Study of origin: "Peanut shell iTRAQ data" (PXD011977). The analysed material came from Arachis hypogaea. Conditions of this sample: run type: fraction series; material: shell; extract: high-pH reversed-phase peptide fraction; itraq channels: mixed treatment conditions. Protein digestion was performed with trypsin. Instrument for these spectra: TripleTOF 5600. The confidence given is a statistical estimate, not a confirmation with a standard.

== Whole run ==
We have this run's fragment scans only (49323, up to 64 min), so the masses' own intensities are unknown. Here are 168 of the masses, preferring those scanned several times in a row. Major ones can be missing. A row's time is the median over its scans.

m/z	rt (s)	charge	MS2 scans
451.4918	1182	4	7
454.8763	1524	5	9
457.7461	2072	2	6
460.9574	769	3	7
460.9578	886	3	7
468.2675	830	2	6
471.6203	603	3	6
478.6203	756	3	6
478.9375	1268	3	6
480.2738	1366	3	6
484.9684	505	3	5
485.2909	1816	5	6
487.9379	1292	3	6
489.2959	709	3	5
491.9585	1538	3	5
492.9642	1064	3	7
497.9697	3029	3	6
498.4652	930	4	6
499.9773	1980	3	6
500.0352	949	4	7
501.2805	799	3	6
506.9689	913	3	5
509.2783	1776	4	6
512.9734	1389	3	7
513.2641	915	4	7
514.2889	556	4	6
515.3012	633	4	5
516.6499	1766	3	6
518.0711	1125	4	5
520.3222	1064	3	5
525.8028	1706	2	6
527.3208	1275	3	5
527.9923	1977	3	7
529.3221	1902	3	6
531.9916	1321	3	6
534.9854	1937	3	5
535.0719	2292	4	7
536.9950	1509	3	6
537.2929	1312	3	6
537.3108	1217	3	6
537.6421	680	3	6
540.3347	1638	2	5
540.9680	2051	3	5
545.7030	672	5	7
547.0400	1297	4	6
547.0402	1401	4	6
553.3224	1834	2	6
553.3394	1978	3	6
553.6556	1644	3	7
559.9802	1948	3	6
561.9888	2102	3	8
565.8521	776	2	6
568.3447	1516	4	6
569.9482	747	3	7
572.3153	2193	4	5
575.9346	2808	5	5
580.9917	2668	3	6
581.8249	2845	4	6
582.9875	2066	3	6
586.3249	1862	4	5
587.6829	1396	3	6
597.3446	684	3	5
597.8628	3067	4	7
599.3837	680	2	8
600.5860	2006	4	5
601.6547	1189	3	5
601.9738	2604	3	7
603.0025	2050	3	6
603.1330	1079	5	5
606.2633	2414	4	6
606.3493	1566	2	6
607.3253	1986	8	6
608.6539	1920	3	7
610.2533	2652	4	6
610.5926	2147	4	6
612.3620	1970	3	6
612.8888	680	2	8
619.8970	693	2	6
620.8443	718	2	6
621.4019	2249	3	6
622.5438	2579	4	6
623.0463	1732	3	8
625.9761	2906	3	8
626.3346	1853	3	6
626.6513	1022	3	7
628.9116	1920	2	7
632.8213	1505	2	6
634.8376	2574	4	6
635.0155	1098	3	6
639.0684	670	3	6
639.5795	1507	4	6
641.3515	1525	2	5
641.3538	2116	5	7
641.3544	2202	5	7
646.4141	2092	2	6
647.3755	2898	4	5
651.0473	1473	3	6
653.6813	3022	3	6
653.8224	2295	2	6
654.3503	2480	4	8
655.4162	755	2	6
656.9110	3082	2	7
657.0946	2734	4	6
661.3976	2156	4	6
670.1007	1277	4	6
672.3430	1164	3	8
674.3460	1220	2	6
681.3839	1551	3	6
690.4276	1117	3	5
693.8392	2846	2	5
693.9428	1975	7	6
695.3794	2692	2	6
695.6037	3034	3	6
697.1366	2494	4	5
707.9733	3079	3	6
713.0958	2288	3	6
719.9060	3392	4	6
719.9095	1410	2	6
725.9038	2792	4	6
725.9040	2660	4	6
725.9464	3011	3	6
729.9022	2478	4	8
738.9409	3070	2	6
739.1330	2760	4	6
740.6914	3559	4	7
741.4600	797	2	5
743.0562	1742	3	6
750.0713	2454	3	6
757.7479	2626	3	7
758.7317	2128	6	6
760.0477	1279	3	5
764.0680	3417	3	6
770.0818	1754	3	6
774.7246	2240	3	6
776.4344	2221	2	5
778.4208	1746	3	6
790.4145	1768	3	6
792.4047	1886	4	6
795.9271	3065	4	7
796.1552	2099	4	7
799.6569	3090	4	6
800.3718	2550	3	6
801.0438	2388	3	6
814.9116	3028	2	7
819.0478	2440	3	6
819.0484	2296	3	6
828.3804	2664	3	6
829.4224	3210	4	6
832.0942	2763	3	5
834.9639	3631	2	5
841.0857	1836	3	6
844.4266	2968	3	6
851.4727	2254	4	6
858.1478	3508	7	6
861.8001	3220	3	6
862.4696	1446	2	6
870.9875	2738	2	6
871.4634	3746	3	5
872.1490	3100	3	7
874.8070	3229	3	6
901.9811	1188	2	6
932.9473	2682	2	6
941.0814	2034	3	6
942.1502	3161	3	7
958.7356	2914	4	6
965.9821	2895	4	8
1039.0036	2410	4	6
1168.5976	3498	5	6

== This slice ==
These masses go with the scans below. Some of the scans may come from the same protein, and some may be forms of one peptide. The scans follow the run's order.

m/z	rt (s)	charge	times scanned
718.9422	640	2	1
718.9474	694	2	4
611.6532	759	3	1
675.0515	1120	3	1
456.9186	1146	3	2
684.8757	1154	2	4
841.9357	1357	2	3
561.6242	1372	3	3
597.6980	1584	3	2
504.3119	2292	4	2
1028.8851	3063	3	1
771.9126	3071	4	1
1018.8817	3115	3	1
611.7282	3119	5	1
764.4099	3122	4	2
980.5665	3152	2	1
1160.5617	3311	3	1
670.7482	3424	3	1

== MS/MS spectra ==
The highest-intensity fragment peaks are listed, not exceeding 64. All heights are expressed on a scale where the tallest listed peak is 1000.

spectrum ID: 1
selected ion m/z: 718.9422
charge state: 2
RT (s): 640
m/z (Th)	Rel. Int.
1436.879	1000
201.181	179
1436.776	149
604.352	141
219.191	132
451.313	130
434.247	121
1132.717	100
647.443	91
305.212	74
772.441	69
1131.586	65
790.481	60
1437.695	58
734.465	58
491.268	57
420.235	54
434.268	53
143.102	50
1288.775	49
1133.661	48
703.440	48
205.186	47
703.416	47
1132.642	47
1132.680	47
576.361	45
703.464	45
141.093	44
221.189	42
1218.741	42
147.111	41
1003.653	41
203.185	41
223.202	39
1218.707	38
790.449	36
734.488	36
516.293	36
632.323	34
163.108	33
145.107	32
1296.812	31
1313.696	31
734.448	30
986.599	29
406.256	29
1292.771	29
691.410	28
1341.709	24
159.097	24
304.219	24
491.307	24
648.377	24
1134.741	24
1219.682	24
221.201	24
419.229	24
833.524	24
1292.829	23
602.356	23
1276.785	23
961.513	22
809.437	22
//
Fragment ions: [(305.212, "whole tag"), (406.256, "a1"), (434.247, "b1"), (451.313, "y1"), (491.268, "b2"), (576.361, "a3"), (604.352, "b3"), (647.443, "y3"), (703.440, "b4"), (734.465, "y4"), (772.441, "b5-H2O"), (790.449, "b5"), (833.524, "y5"), (986.599, "b7"), (1003.653, "y7"), (1436.879, "precursor")]
Sequence: [+304.2054]-EGIVSPVK[+304.2054]
Confidence: 99%
Close rivals: none found
Source protein: Thiol protease aleurain-like (Ahy_A03g013804, A0A445DW87)

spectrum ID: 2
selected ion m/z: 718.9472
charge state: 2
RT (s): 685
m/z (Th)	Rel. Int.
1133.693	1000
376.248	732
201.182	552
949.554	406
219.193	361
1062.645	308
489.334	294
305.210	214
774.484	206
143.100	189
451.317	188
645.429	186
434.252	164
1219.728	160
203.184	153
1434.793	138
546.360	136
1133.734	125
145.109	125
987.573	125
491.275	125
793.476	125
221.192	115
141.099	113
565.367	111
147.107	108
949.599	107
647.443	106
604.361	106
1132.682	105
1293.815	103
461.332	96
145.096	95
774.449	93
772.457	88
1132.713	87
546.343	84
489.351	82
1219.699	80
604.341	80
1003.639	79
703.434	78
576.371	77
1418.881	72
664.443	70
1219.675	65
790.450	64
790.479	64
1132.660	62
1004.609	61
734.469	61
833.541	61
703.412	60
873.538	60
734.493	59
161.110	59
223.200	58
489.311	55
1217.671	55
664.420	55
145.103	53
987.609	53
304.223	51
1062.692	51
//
Same precursor as scan 1. Shared peaks include scan 1's b3, b4, b5, y1, y3, y4, y5 and y7.
Fragment ions: [(305.210, "whole tag"), (434.252, "b1"), (451.317, "y1"), (491.275, "b2"), (576.371, "a3"), (604.361, "b3"), (647.443, "y3"), (703.434, "b4"), (734.469, "y4"), (772.457, "b5-H2O"), (790.450, "b5"), (833.541, "y5"), (1003.639, "y7")]
Sequence: [+304.2054]-EGIVSPVK[+304.2054]
Confidence: 90%
Close rivals: none found
Source protein: Thiol protease aleurain-like (Ahy_A03g013804, A0A445DW87)
Probable co-eluting peptide: [+304.2054]-AIGVEVNK[+304.2054]/2 at m/z 719.45, with b2 489.334, b6 873.538, y6 949.554, b7 987.573, y7 1062.645

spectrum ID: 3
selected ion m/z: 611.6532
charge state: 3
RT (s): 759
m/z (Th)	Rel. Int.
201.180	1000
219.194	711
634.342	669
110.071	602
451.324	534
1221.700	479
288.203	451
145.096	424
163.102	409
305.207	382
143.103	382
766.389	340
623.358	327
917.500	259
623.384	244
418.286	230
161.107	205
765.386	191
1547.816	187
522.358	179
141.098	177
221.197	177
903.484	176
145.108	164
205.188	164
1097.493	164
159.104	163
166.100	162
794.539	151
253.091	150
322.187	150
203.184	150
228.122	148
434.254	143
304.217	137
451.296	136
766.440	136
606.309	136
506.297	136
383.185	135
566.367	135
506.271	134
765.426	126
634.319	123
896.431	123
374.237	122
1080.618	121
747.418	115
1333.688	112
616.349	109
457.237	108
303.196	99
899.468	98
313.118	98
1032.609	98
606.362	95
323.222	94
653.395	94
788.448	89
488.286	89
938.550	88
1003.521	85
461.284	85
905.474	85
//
Fragment ions: [(451.324, "y1"), (488.286, "b2-H2O"), (506.297, "b2"), (606.362, "a3"), (623.358, "y3"), (634.342, "b3"), (765.386, "b4"), (896.431, "b5"), (1097.493, "b7")]
Sequence: [+304.2054]-SNQMMSNIGDK[+304.2054]
Confidence: 99%
Close rivals: none found
Source protein: Late embryogenesis abundant protein group 3 protein (LEA3-7, E5FHY8)

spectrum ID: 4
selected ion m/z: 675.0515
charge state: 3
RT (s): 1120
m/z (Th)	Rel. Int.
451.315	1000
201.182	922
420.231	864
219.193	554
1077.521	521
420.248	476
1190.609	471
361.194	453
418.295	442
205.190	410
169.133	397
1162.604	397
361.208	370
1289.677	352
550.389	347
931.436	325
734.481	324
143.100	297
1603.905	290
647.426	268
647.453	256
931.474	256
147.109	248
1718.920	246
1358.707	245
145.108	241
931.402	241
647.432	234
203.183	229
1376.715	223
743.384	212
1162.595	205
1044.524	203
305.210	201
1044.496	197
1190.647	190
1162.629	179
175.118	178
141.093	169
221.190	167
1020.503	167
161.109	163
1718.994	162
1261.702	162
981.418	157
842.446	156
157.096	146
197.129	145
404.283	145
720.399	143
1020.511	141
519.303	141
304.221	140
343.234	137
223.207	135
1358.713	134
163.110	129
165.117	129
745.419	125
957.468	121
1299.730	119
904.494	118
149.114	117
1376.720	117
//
Compared with scan 2, the neutral mass is about 586.25 Da heavier. Shared peaks include scan 2's y1, y3 and y4. Moved by the same mass: scan 2's b1 to 1020.503 (b5 here), b2 to 1077.521 (b6 here), b3 to 1190.609 (b7 here), b4 to 1289.677 (b8 here), b5 to 1376.715 (b9 here).
Fragment ions: [(305.210, "whole tag"), (451.315, "y1"), (550.389, "y2"), (647.432, "y3"), (734.481, "y4"), (1020.503, "b5"), (1077.521, "b6"), (1190.609, "b7"), (1289.677, "b8"), (1358.707, "b9-H2O"), (1376.715, "b9"), (1603.905, "y11")]
Sequence: [+304.2054]-DWREEGIVSPVK[+304.2054]
Confidence: 99%
Close rivals: none found
Source protein: a variant or close relative of Thiol protease aleurain-like (Ahy_A03g013804, A0A445DW87)

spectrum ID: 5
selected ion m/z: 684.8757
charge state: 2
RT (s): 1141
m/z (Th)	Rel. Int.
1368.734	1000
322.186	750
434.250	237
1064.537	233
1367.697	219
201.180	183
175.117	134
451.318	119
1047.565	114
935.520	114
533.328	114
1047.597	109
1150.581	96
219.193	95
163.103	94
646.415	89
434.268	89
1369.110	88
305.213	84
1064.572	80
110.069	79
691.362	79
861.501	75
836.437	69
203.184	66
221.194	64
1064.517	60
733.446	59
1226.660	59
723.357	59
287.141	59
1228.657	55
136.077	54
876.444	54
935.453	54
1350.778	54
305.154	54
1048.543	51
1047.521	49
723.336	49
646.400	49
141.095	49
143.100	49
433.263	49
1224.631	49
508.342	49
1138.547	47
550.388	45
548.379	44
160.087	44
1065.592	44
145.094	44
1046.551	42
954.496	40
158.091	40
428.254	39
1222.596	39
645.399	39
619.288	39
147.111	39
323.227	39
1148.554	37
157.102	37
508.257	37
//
Fragment ions: [(158.091, "y1-NH3"), (175.117, "y1"), (305.213, "whole tag"), (322.186, "y2"), (428.254, "internal-VLSQ"), (434.250, "b1"), (508.257, "y4"), (533.328, "b2"), (619.288, "y5-NH3"), (646.415, "b3"), (723.336, "y6"), (733.446, "b4"), (836.437, "y7"), (861.501, "b5"), (1047.565, "b7")]
Sequence: [+304.2054]-EVLSQADFR
Confidence: 99%
Close rivals: none found
Source protein: Small ribosomal subunit protein bS18c (Ahy_B04g069211, A0A444ZBZ3)

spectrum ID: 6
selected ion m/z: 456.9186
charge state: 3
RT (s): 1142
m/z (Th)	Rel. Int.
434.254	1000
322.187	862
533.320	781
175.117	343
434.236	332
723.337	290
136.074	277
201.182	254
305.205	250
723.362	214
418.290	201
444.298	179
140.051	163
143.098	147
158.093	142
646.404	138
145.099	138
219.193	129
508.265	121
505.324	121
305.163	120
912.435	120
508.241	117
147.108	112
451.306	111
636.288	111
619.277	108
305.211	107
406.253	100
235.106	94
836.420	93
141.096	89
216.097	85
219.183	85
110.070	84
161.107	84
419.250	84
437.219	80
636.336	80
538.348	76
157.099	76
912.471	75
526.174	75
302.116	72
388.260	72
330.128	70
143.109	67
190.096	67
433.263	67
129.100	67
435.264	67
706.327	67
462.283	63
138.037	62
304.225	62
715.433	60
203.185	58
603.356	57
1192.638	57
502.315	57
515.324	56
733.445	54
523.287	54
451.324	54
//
Same neutral mass as scan 5, at another charge and at about the same time. Shared peaks include scan 5's b1, b2, b3, b4, y1, y2, y6 and y7.
Fragment ions: [(158.093, "y1-NH3"), (175.117, "y1"), (216.097, "internal-SQ"), (305.163, "y2-NH3"), (305.211, "whole tag"), (322.187, "y2"), (406.253, "a1"), (434.254, "b1"), (505.324, "a2"), (508.241, "y4"), (533.320, "b2"), (619.277, "y5-NH3"), (646.404, "b3"), (715.433, "b4-H2O"), (723.337, "y6"), (733.445, "b4"), (836.420, "y7")]
Sequence: [+304.2054]-EVLSQADFR
Confidence: 99%
Close rivals: none found
Source protein: Small ribosomal subunit protein bS18c (Ahy_B04g069211, A0A444ZBZ3)

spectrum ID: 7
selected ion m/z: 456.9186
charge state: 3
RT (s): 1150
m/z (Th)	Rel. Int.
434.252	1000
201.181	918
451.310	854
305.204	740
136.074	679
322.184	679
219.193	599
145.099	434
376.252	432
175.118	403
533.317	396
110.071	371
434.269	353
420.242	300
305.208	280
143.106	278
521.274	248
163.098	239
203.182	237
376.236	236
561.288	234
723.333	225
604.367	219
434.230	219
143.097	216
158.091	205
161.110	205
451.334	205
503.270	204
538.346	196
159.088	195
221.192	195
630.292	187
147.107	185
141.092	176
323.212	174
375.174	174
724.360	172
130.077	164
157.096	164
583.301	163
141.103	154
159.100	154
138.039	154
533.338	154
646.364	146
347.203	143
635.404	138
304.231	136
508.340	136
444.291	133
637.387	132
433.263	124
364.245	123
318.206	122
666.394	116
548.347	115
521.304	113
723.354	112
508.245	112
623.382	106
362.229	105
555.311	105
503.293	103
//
The same precursor as scan 6 and at about the same time. Recurring here: scan 6's b1, b2, y1, y2, y4 and y6.
Fragment ions: [(158.091, "y1-NH3"), (175.118, "y1"), (305.208, "whole tag"), (322.184, "y2"), (434.252, "b1"), (508.245, "y4"), (533.317, "b2"), (723.333, "y6")]
Sequence: [+304.2054]-EVLSQADFR
Confidence: 99%
Close rivals: none found
Source protein: Small ribosomal subunit protein bS18c (Ahy_B04g069211, A0A444ZBZ3)

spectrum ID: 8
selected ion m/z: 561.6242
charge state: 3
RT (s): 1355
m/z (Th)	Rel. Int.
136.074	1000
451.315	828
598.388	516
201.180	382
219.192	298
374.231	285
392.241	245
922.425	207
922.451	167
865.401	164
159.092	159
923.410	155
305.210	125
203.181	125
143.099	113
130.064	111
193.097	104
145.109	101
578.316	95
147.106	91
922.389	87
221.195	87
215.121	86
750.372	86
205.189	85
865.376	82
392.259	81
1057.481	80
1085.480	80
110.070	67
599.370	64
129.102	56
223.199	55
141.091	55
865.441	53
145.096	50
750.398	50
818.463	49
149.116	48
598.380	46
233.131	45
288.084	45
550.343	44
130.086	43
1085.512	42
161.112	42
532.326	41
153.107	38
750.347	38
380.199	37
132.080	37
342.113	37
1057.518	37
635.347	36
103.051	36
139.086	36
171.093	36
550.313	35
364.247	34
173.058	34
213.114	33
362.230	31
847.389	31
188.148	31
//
Fragment ions: [(136.074, "imm(Y)"), (159.092, "imm(W)"), (288.084, "internal-GDD"), (305.210, "whole tag"), (364.247, "a1"), (392.241, "b1"), (451.315, "y1"), (578.316, "b2"), (598.388, "y2"), (635.347, "b3"), (750.372, "b4"), (818.463, "y4"), (847.389, "b5-H2O"), (865.401, "b5"), (922.425, "b6"), (1057.481, "a7"), (1085.480, "b7")]
Sequence: [+304.2054]-SWGDDGYFK[+304.2054]
Confidence: 99%
Close rivals: none found
Source protein: Thiol protease aleurain-like (Ahy_A03g013804, A0A445DW87)

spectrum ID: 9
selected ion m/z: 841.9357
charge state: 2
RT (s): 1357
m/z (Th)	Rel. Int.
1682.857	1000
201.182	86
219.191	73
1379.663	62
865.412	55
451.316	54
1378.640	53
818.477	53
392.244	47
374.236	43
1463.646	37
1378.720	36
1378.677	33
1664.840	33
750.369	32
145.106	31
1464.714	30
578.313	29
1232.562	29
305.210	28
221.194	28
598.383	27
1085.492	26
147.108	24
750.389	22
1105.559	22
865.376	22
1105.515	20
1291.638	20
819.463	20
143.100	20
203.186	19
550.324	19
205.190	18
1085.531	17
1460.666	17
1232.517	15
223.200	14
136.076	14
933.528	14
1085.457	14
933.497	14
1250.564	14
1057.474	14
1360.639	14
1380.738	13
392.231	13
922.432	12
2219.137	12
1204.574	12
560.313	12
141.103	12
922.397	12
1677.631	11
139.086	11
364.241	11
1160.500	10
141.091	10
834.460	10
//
Same neutral mass as scan 8, at another charge and at about the same time. Recurring here: scan 8's b2, b4, b5, b6, b7, y1, y2 and y4.
Fragment ions: [(136.076, "imm(Y)"), (392.244, "b1"), (451.316, "y1"), (550.324, "a2"), (560.313, "b2-H2O"), (578.313, "b2"), (598.383, "y2"), (750.369, "b4"), (818.477, "y4"), (865.412, "b5"), (922.432, "b6"), (933.497, "y5"), (1085.492, "b7"), (1105.559, "y7"), (1232.562, "b8"), (1291.638, "y8")]
Sequence: [+304.2054]-SWGDDGYFK[+304.2054]
Confidence: 99%
Close rivals: none found
Source protein: Thiol protease aleurain-like (Ahy_A03g013804, A0A445DW87)

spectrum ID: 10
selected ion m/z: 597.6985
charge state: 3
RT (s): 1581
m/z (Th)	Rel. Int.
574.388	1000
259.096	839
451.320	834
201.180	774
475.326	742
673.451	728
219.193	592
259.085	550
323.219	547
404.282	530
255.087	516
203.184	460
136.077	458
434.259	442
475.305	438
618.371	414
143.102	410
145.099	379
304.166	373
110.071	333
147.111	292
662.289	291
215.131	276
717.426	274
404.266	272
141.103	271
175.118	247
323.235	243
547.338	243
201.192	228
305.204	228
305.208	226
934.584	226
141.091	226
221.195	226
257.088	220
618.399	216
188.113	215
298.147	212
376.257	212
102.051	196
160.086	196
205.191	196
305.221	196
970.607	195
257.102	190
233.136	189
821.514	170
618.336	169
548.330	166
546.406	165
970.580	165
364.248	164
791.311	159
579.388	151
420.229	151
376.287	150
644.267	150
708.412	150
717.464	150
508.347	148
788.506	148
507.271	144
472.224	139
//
Fragment ions: [(376.287, "a1"), (404.282, "b1"), (451.320, "y1"), (475.326, "b2"), (574.388, "b3"), (579.388, "y2"), (673.451, "b4"), (708.412, "y3"), (821.514, "y4"), (970.580, "b7")]
Sequence: [+304.2054]-VAVVPAELEQK[+304.2054]
Confidence: 99%
Close rivals: none found
Source protein: Golgin candidate 6 (Ahy_B05g074471, A0A444YYY1)

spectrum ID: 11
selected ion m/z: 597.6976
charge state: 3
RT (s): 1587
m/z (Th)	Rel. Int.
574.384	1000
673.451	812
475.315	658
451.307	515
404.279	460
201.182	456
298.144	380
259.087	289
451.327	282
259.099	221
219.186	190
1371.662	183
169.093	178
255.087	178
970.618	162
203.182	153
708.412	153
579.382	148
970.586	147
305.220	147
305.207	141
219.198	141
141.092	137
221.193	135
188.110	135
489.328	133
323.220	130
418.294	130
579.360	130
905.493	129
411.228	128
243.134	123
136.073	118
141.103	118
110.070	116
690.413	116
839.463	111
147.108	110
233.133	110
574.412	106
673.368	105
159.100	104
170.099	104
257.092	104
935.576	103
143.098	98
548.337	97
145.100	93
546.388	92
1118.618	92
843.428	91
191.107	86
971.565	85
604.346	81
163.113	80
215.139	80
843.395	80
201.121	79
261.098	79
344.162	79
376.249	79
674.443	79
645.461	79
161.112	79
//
Same precursor as scan 10 and at about the same time. Shared peaks include scan 10's b1, b2, b3, b4, b7, y2 and y3.
Fragment ions: [(404.279, "b1"), (475.315, "b2"), (546.388, "a3"), (574.384, "b3"), (579.382, "y2"), (645.461, "a4"), (673.451, "b4"), (690.413, "y3-H2O"), (708.412, "y3"), (970.586, "b7"), (1118.618, "y7")]
Sequence: [+304.2054]-VAVVPAELEQK[+304.2054]
Confidence: 99%
Close rivals: none found
Source protein: Golgin candidate 6 (Ahy_B05g074471, A0A444YYY1)

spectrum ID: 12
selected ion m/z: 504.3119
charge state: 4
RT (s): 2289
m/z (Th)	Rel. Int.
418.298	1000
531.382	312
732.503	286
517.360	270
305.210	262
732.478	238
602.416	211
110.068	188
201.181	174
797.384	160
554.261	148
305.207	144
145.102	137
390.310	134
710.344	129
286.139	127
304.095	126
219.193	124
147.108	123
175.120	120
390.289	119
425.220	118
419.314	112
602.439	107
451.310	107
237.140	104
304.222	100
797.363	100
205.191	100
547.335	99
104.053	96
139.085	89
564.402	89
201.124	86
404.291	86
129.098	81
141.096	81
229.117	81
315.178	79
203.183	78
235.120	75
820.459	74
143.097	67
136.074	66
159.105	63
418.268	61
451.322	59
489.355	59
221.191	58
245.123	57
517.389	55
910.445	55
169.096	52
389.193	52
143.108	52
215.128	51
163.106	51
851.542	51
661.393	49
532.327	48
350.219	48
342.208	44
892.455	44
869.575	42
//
Fragment ions: [(104.053, "imm(M)"), (110.068, "imm(H)"), (286.139, "internal-GDL"), (350.219, "internal-IVH"), (390.310, "a1"), (418.298, "b1"), (451.322, "y1"), (517.360, "b2"), (564.402, "y2"), (732.503, "y4"), (820.459, "b5")]
Sequence: [+304.2054]-LVMGDLIVHPALK[+304.2054]
Confidence: 99%
Close rivals: none found
Source protein: Uncharacterized protein (Ahy_A06g029063, A0A445CSF7)

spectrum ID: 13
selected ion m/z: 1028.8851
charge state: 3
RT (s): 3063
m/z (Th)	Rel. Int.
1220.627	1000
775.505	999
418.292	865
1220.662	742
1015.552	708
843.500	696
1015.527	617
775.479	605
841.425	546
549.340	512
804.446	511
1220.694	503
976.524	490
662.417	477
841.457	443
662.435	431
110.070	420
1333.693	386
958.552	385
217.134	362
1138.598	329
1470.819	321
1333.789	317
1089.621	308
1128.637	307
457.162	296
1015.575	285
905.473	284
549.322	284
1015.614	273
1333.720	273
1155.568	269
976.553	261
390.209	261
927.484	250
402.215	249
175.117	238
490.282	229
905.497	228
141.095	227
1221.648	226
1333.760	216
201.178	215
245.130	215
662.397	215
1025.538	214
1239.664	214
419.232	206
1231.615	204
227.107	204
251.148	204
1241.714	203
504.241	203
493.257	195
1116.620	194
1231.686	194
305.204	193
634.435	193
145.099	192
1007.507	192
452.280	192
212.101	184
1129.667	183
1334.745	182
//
Fragment ions: [(110.070, "imm(H)"), (175.117, "y1"), (402.215, "y3-NH3"), (418.292, "b1"), (490.282, "y4"), (549.340, "b2"), (634.435, "a3"), (662.417, "b3"), (775.505, "b4"), (804.446, "y8"), (905.473, "y9"), (927.484, "y18²⁺"), (976.524, "y10"), (1089.621, "y11"), (1116.620, "b7"), (1155.568, "y22²⁺"), (1220.662, "y12"), (1333.693, "b23²⁺"), (1333.720, "y13")]
Sequence: [+304.2054]-IMLLPEDDPNATHIMIATGTGVAPFR
Confidence: 99%
Close rivals: none found
Source protein: a variant or close relative of Ferredoxin--NADP reductase, chloroplastic (Ahy_Scaffold6g107842, A0A444WPH6)

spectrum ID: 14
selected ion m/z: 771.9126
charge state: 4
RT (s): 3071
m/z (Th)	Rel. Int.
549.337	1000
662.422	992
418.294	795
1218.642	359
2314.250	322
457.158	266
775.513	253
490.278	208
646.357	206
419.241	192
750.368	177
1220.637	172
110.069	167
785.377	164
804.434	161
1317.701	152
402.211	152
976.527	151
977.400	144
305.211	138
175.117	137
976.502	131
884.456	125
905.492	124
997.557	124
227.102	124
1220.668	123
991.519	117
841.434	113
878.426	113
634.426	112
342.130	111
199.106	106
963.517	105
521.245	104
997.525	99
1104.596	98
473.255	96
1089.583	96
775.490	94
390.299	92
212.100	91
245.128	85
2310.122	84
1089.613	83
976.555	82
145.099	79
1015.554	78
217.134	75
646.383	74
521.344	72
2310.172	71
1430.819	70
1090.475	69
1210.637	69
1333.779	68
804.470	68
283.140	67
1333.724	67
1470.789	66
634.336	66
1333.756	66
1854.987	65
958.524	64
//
Same neutral mass as scan 13, in a different charge state and at about the same time. Shared peaks include scan 13's y1, y4, y8, y9, y10, y11, y12 and y13.
Fragment ions: [(110.069, "imm(H)"), (175.117, "y1"), (199.106, "internal-PE-CO"), (217.134, "internal-PF-CO"), (227.102, "internal-PE"), (245.128, "internal-PF"), (283.140, "internal-PNA"), (305.211, "whole tag"), (342.130, "internal-PED"), (390.299, "a1"), (402.211, "y3-NH3"), (418.294, "b1"), (419.241, "y3"), (457.158, "internal-PEDD"), (473.255, "y4-NH3"), (490.278, "y4"), (521.245, "internal-PNATH"), (521.344, "a2"), (549.337, "b2"), (634.426, "a3"), (646.357, "y6"), (662.422, "b3"), (775.513, "b4"), (804.434, "y8"), (905.492, "y9"), (958.524, "y10-H2O"), (976.502, "y19-NH3²⁺"), (976.527, "y10"), (1089.613, "y11"), (1220.637, "y12"), (1333.724, "y13"), (1470.789, "y14"), (2310.122, "y22")]
Sequence: [+304.2054]-IMLLPEDDPNATHIMIATGTGVAPFR
Confidence: 99%
Close rivals: none found
Source protein: a variant or close relative of Ferredoxin--NADP reductase, chloroplastic (Ahy_Scaffold6g107842, A0A444WPH6)

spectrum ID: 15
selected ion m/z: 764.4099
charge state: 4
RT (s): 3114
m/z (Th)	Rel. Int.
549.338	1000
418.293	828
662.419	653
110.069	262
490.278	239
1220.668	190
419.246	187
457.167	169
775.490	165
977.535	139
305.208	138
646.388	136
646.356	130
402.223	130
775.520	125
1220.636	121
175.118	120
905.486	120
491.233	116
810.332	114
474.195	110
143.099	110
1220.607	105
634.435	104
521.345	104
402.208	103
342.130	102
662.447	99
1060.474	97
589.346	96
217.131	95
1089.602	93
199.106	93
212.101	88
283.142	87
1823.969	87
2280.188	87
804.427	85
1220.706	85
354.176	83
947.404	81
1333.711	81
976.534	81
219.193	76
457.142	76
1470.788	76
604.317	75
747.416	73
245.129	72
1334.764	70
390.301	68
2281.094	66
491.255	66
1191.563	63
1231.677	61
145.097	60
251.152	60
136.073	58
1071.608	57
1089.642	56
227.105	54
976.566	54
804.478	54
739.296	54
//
Fragment ions: [(110.069, "imm(H)"), (175.118, "y1"), (199.106, "internal-PE-CO"), (227.105, "internal-PE"), (245.129, "internal-PF"), (251.152, "internal-HI"), (283.142, "internal-PNA"), (342.130, "internal-PED"), (354.176, "internal-PNAA"), (390.301, "a1"), (402.208, "y3-NH3"), (418.293, "b1"), (419.246, "y3"), (490.278, "y4"), (491.233, "internal-PNAAH"), (521.345, "a2"), (549.338, "b2"), (589.346, "y5"), (604.317, "internal-PNAAHI"), (634.435, "a3"), (646.356, "y6"), (662.419, "b3"), (747.416, "y7"), (775.520, "b4"), (804.427, "y8"), (905.486, "y9"), (976.534, "y10"), (1071.608, "y11-H2O"), (1089.602, "y11"), (1220.636, "y12"), (1231.677, "b8"), (1333.711, "y13"), (1470.788, "y14"), (1823.969, "y18")]
Sequence: [+304.2054]-IMLLPEDDPNAAHIMIATGTGVAPFR
Confidence: 99%
Close rivals: none found
Source protein: Ferredoxin--NADP reductase, chloroplastic (Ahy_Scaffold6g107842, A0A444WPH6)

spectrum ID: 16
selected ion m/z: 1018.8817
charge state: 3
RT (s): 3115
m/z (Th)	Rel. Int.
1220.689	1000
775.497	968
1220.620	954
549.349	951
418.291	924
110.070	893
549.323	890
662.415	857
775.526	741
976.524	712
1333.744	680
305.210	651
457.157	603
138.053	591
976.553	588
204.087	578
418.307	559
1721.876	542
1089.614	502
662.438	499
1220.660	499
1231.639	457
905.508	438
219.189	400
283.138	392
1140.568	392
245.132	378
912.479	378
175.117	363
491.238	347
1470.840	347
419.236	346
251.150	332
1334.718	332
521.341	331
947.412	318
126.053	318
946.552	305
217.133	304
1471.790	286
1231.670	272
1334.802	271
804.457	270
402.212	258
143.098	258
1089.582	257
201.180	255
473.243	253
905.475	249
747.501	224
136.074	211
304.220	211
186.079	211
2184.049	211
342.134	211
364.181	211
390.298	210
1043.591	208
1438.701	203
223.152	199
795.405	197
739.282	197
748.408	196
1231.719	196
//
The same neutral mass as scan 15, at another charge and at about the same time. Recurring here: scan 15's b3, b8, y1, y3, y9, y10, y11 and y12.
Fragment ions: [(110.070, "imm(H)"), (175.117, "y1"), (283.138, "internal-PNA"), (305.210, "whole tag"), (390.298, "a1"), (402.212, "y3-NH3"), (418.291, "b1"), (419.236, "y3"), (457.157, "internal-PEDD"), (473.243, "y4-NH3"), (491.238, "internal-PNAAH"), (521.341, "a2"), (662.415, "b3"), (775.497, "b4"), (905.475, "y9"), (912.479, "y18²⁺"), (976.524, "y10"), (1089.614, "y11"), (1140.568, "y22²⁺"), (1220.660, "y12"), (1231.670, "b8"), (1333.744, "y13"), (1721.876, "b13")]
Sequence: [+304.2054]-IMLLPEDDPNAAHIMIATGTGVAPFR
Confidence: 90%
Close rivals: none found
Source protein: Ferredoxin--NADP reductase, chloroplastic (Ahy_Scaffold6g107842, A0A444WPH6)

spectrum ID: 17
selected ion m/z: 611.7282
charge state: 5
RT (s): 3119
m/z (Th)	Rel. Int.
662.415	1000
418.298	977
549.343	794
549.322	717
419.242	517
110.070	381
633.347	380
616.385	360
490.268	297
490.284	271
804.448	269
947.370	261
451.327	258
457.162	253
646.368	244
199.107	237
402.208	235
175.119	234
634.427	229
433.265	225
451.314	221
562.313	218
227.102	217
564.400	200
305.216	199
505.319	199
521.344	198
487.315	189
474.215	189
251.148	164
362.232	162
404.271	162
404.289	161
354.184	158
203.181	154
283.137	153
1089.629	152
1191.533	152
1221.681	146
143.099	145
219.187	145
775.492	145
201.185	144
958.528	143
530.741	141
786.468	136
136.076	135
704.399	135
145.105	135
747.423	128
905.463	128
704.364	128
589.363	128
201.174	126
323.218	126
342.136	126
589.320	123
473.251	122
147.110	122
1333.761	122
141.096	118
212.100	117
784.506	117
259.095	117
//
Same neutral mass as scan 15, at another charge and at about the same time. Shared peaks include that scan's b1, b2, b3, y1, y3, y4, y6 and y7.
Fragment ions: [(110.070, "imm(H)"), (175.119, "y1"), (305.216, "whole tag"), (402.208, "y3-NH3"), (418.298, "b1"), (419.242, "y3"), (457.162, "internal-PEDD"), (473.251, "y4-NH3"), (490.284, "y4"), (521.344, "a2"), (549.343, "b2"), (634.427, "a3"), (646.368, "y6"), (662.415, "b3"), (747.423, "y7"), (775.492, "b4"), (804.448, "y8"), (958.528, "y10-H2O")]
Sequence: [+304.2054]-IMLLPEDDPNAAHIMIATGTGVAPFR
Confidence: 90%
Close rivals: none found
Source protein: Ferredoxin--NADP reductase, chloroplastic (Ahy_Scaffold6g107842, A0A444WPH6)

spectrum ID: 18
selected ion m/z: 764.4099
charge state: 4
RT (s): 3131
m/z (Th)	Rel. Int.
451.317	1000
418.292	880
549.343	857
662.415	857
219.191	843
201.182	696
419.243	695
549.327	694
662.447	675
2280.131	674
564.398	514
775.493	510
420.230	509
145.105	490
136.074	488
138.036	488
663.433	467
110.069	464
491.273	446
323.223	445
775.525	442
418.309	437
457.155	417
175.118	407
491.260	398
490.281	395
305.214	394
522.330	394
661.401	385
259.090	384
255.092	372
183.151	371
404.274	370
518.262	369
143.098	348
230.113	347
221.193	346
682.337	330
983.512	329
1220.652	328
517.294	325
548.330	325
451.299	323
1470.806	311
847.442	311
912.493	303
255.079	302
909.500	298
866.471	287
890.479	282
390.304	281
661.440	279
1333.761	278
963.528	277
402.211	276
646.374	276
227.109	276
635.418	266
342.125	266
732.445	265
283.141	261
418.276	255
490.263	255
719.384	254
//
The same precursor as scan 15 and at about the same time. Recurring here: scan 15's b1, b2, b3, y1, y3, y4, y12 and y14.
Fragment ions: [(110.069, "imm(H)"), (175.118, "y1"), (230.113, "internal-ATG"), (283.141, "internal-PNA"), (305.214, "whole tag"), (390.304, "a1"), (402.211, "y3-NH3"), (418.292, "b1"), (419.243, "y3"), (490.281, "y4"), (549.343, "b2"), (646.374, "y6"), (662.415, "b3"), (775.493, "b4"), (912.493, "y18²⁺"), (983.512, "b15²⁺"), (1220.652, "y12"), (1333.761, "y13"), (1470.806, "y14"), (2280.131, "y22")]
Sequence: [+304.2054]-IMLLPEDDPNAAHIMIATGTGVAPFR
Confidence: 90%
Close rivals: none found
Source protein: Ferredoxin--NADP reductase, chloroplastic (Ahy_Scaffold6g107842, A0A444WPH6)

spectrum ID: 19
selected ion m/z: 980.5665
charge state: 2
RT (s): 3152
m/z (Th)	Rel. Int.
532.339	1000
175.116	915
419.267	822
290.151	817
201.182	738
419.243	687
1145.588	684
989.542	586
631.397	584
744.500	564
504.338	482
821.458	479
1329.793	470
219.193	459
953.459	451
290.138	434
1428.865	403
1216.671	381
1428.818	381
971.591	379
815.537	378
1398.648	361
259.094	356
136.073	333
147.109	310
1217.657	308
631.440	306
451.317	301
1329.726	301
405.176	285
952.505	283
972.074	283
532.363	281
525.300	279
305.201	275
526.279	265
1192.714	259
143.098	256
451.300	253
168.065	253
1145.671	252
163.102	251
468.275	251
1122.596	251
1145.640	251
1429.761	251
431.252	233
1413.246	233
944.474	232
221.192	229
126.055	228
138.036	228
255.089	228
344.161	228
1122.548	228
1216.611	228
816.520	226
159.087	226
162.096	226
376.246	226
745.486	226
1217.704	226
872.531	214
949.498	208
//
Fragment ions: [(175.116, "y1"), (290.151, "y2"), (405.176, "y3"), (419.267, "b1"), (504.338, "a2"), (532.339, "b2"), (631.397, "b3"), (744.500, "b4"), (815.537, "b5"), (971.591, "precursor-H2O²⁺"), (972.074, "precursor-NH3²⁺"), (989.542, "y9"), (1145.640, "y11"), (1216.671, "y12"), (1329.726, "y13"), (1329.793, "b11"), (1428.818, "y14")]
Sequence: [+304.2054]-NIVLAGVGSLTLIDDR
Confidence: 99%
Close rivals: none found
Source protein: Ubiquitin-like 1-activating enzyme E1A (Ahy_B06g081048, A0A444YJV0)

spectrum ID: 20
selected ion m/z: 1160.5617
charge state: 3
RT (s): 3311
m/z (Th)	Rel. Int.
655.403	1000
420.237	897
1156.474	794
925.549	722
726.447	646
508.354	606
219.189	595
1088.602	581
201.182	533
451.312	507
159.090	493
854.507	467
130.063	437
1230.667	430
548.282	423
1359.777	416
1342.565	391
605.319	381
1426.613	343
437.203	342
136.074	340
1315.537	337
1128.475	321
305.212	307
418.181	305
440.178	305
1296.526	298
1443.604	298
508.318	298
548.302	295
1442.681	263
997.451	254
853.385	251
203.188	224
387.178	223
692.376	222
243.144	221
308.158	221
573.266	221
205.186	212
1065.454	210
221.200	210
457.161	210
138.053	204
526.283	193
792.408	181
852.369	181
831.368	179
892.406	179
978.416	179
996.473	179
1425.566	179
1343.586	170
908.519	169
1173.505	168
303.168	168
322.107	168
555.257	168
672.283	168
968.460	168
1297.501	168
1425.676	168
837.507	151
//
Fragment ions: [(136.074, "imm(Y)"), (159.090, "imm(W)"), (305.212, "whole tag"), (420.237, "b1"), (437.203, "internal-TFST"), (451.312, "y1"), (548.302, "b2"), (605.319, "b3"), (655.403, "y3"), (726.447, "y4"), (792.408, "y13-NH3²⁺"), (852.369, "b5"), (854.507, "y5"), (908.519, "y6-NH3"), (925.549, "y6"), (978.416, "b7-H2O"), (1088.602, "y7"), (1128.475, "a8"), (1156.474, "b8"), (1230.667, "y9"), (1342.565, "b9"), (1425.566, "b10-H2O"), (1443.604, "b10")]
Sequence: [+304.2054]-DQGSC[+57.0215]GSC[+57.0215]WTFSTTGALEAAYAQAFGK[+304.2054]
Confidence: 99%
Close rivals: none found
Source protein: Thiol protease aleurain-like (Ahy_A03g013804, A0A445DW87)

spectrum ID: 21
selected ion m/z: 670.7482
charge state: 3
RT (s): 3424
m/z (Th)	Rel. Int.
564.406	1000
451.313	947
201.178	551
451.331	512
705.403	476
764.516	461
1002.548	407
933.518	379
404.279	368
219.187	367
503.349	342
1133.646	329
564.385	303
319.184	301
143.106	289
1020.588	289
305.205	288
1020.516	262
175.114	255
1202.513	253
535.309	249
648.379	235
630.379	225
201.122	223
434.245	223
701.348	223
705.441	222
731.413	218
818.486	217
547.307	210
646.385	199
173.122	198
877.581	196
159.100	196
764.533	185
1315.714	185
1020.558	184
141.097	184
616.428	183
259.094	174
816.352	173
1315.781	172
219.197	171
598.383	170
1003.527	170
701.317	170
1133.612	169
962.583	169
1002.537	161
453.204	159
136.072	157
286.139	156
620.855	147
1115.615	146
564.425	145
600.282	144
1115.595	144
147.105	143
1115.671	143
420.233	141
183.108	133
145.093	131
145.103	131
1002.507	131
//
Fragment ions: [(286.139, "internal-GLD"), (451.313, "y1"), (535.309, "b2"), (564.406, "y2"), (630.379, "b3-H2O"), (648.379, "b3"), (705.403, "b4"), (764.516, "y4"), (818.486, "b5"), (933.518, "b6"), (1002.537, "b7-H2O"), (1020.558, "b7"), (1115.615, "b8-H2O"), (1133.646, "b8")]
Sequence: [+304.2054]-ETIGLDSLISILK[+304.2054]
Confidence: 99%
Close rivals: none found
Source protein: Golgin candidate 6 (Ahy_B05g074471, A0A444YYY1)

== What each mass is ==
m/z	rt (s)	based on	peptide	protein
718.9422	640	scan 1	[+304.2054]-EGIVSPVK[+304.2054]	Thiol protease aleurain-like (A0A445DW87)
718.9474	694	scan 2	[+304.2054]-EGIVSPVK[+304.2054]	Thiol protease aleurain-like (A0A445DW87)
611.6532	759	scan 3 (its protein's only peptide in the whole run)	[+304.2054]-SNQMMSNIGDK[+304.2054]	LEA3-7 (rests on one peptide)
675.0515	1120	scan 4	[+304.2054]-DWREEGIVSPVK[+304.2054]	a variant or close relative of Thiol protease aleurain-like (A0A445DW87)
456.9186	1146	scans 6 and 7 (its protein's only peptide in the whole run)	[+304.2054]-EVLSQADFR	Small ribosomal subunit protein bS18c (A0A444ZBZ3) (rests on one peptide)
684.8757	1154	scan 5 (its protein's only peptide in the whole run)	[+304.2054]-EVLSQADFR	Small ribosomal subunit protein bS18c (A0A444ZBZ3) (rests on one peptide)
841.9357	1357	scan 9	[+304.2054]-SWGDDGYFK[+304.2054]	Thiol protease aleurain-like (A0A445DW87)
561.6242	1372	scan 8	[+304.2054]-SWGDDGYFK[+304.2054]	Thiol protease aleurain-like (A0A445DW87)
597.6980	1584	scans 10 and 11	[+304.2054]-VAVVPAELEQK[+304.2054]	Golgin candidate 6 (A0A444YYY1)
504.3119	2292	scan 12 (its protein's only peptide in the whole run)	[+304.2054]-LVMGDLIVHPALK[+304.2054]	Uncharacterized protein (A0A445CSF7) (rests on one peptide)
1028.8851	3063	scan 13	[+304.2054]-IMLLPEDDPNATHIMIATGTGVAPFR	a variant or close relative of Ferredoxin--NADP reductase, chloroplastic (A0A444WPH6)
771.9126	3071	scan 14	[+304.2054]-IMLLPEDDPNATHIMIATGTGVAPFR	a variant or close relative of Ferredoxin--NADP reductase, chloroplastic (A0A444WPH6)
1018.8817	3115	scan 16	[+304.2054]-IMLLPEDDPNAAHIMIATGTGVAPFR	Ferredoxin--NADP reductase, chloroplastic (A0A444WPH6)
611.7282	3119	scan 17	[+304.2054]-IMLLPEDDPNAAHIMIATGTGVAPFR	Ferredoxin--NADP reductase, chloroplastic (A0A444WPH6)
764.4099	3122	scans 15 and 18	[+304.2054]-IMLLPEDDPNAAHIMIATGTGVAPFR	Ferredoxin--NADP reductase, chloroplastic (A0A444WPH6)
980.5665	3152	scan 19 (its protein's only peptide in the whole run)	[+304.2054]-NIVLAGVGSLTLIDDR	Ubiquitin-like 1-activating enzyme E1A (A0A444YJV0) (rests on one peptide)
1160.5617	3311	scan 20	[+304.2054]-DQGSC[+57.0215]GSC[+57.0215]WTFSTTGALEAAYAQAFGK[+304.2054]	Thiol protease aleurain-like (A0A445DW87)
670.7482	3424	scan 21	[+304.2054]-ETIGLDSLISILK[+304.2054]	Golgin candidate 6 (A0A444YYY1)

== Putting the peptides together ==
- Scans 1, 2, 4, 8, 9 and 20: 4 peptides of Thiol protease aleurain-like (Ahy_A03g013804, A0A445DW87) or of its close relatives.
- Scans 10, 11 and 21: 2 peptides of Golgin candidate 6 (Ahy_B05g074471, A0A444YYY1). These scans cover residues 278-290 and 720-730 of its 944 residues.
- Scans 13, 14, 15, 16, 17 and 18: 2 peptides of Ferredoxin--NADP reductase, chloroplastic (Ahy_Scaffold6g107842, A0A444WPH6) or of its close relatives.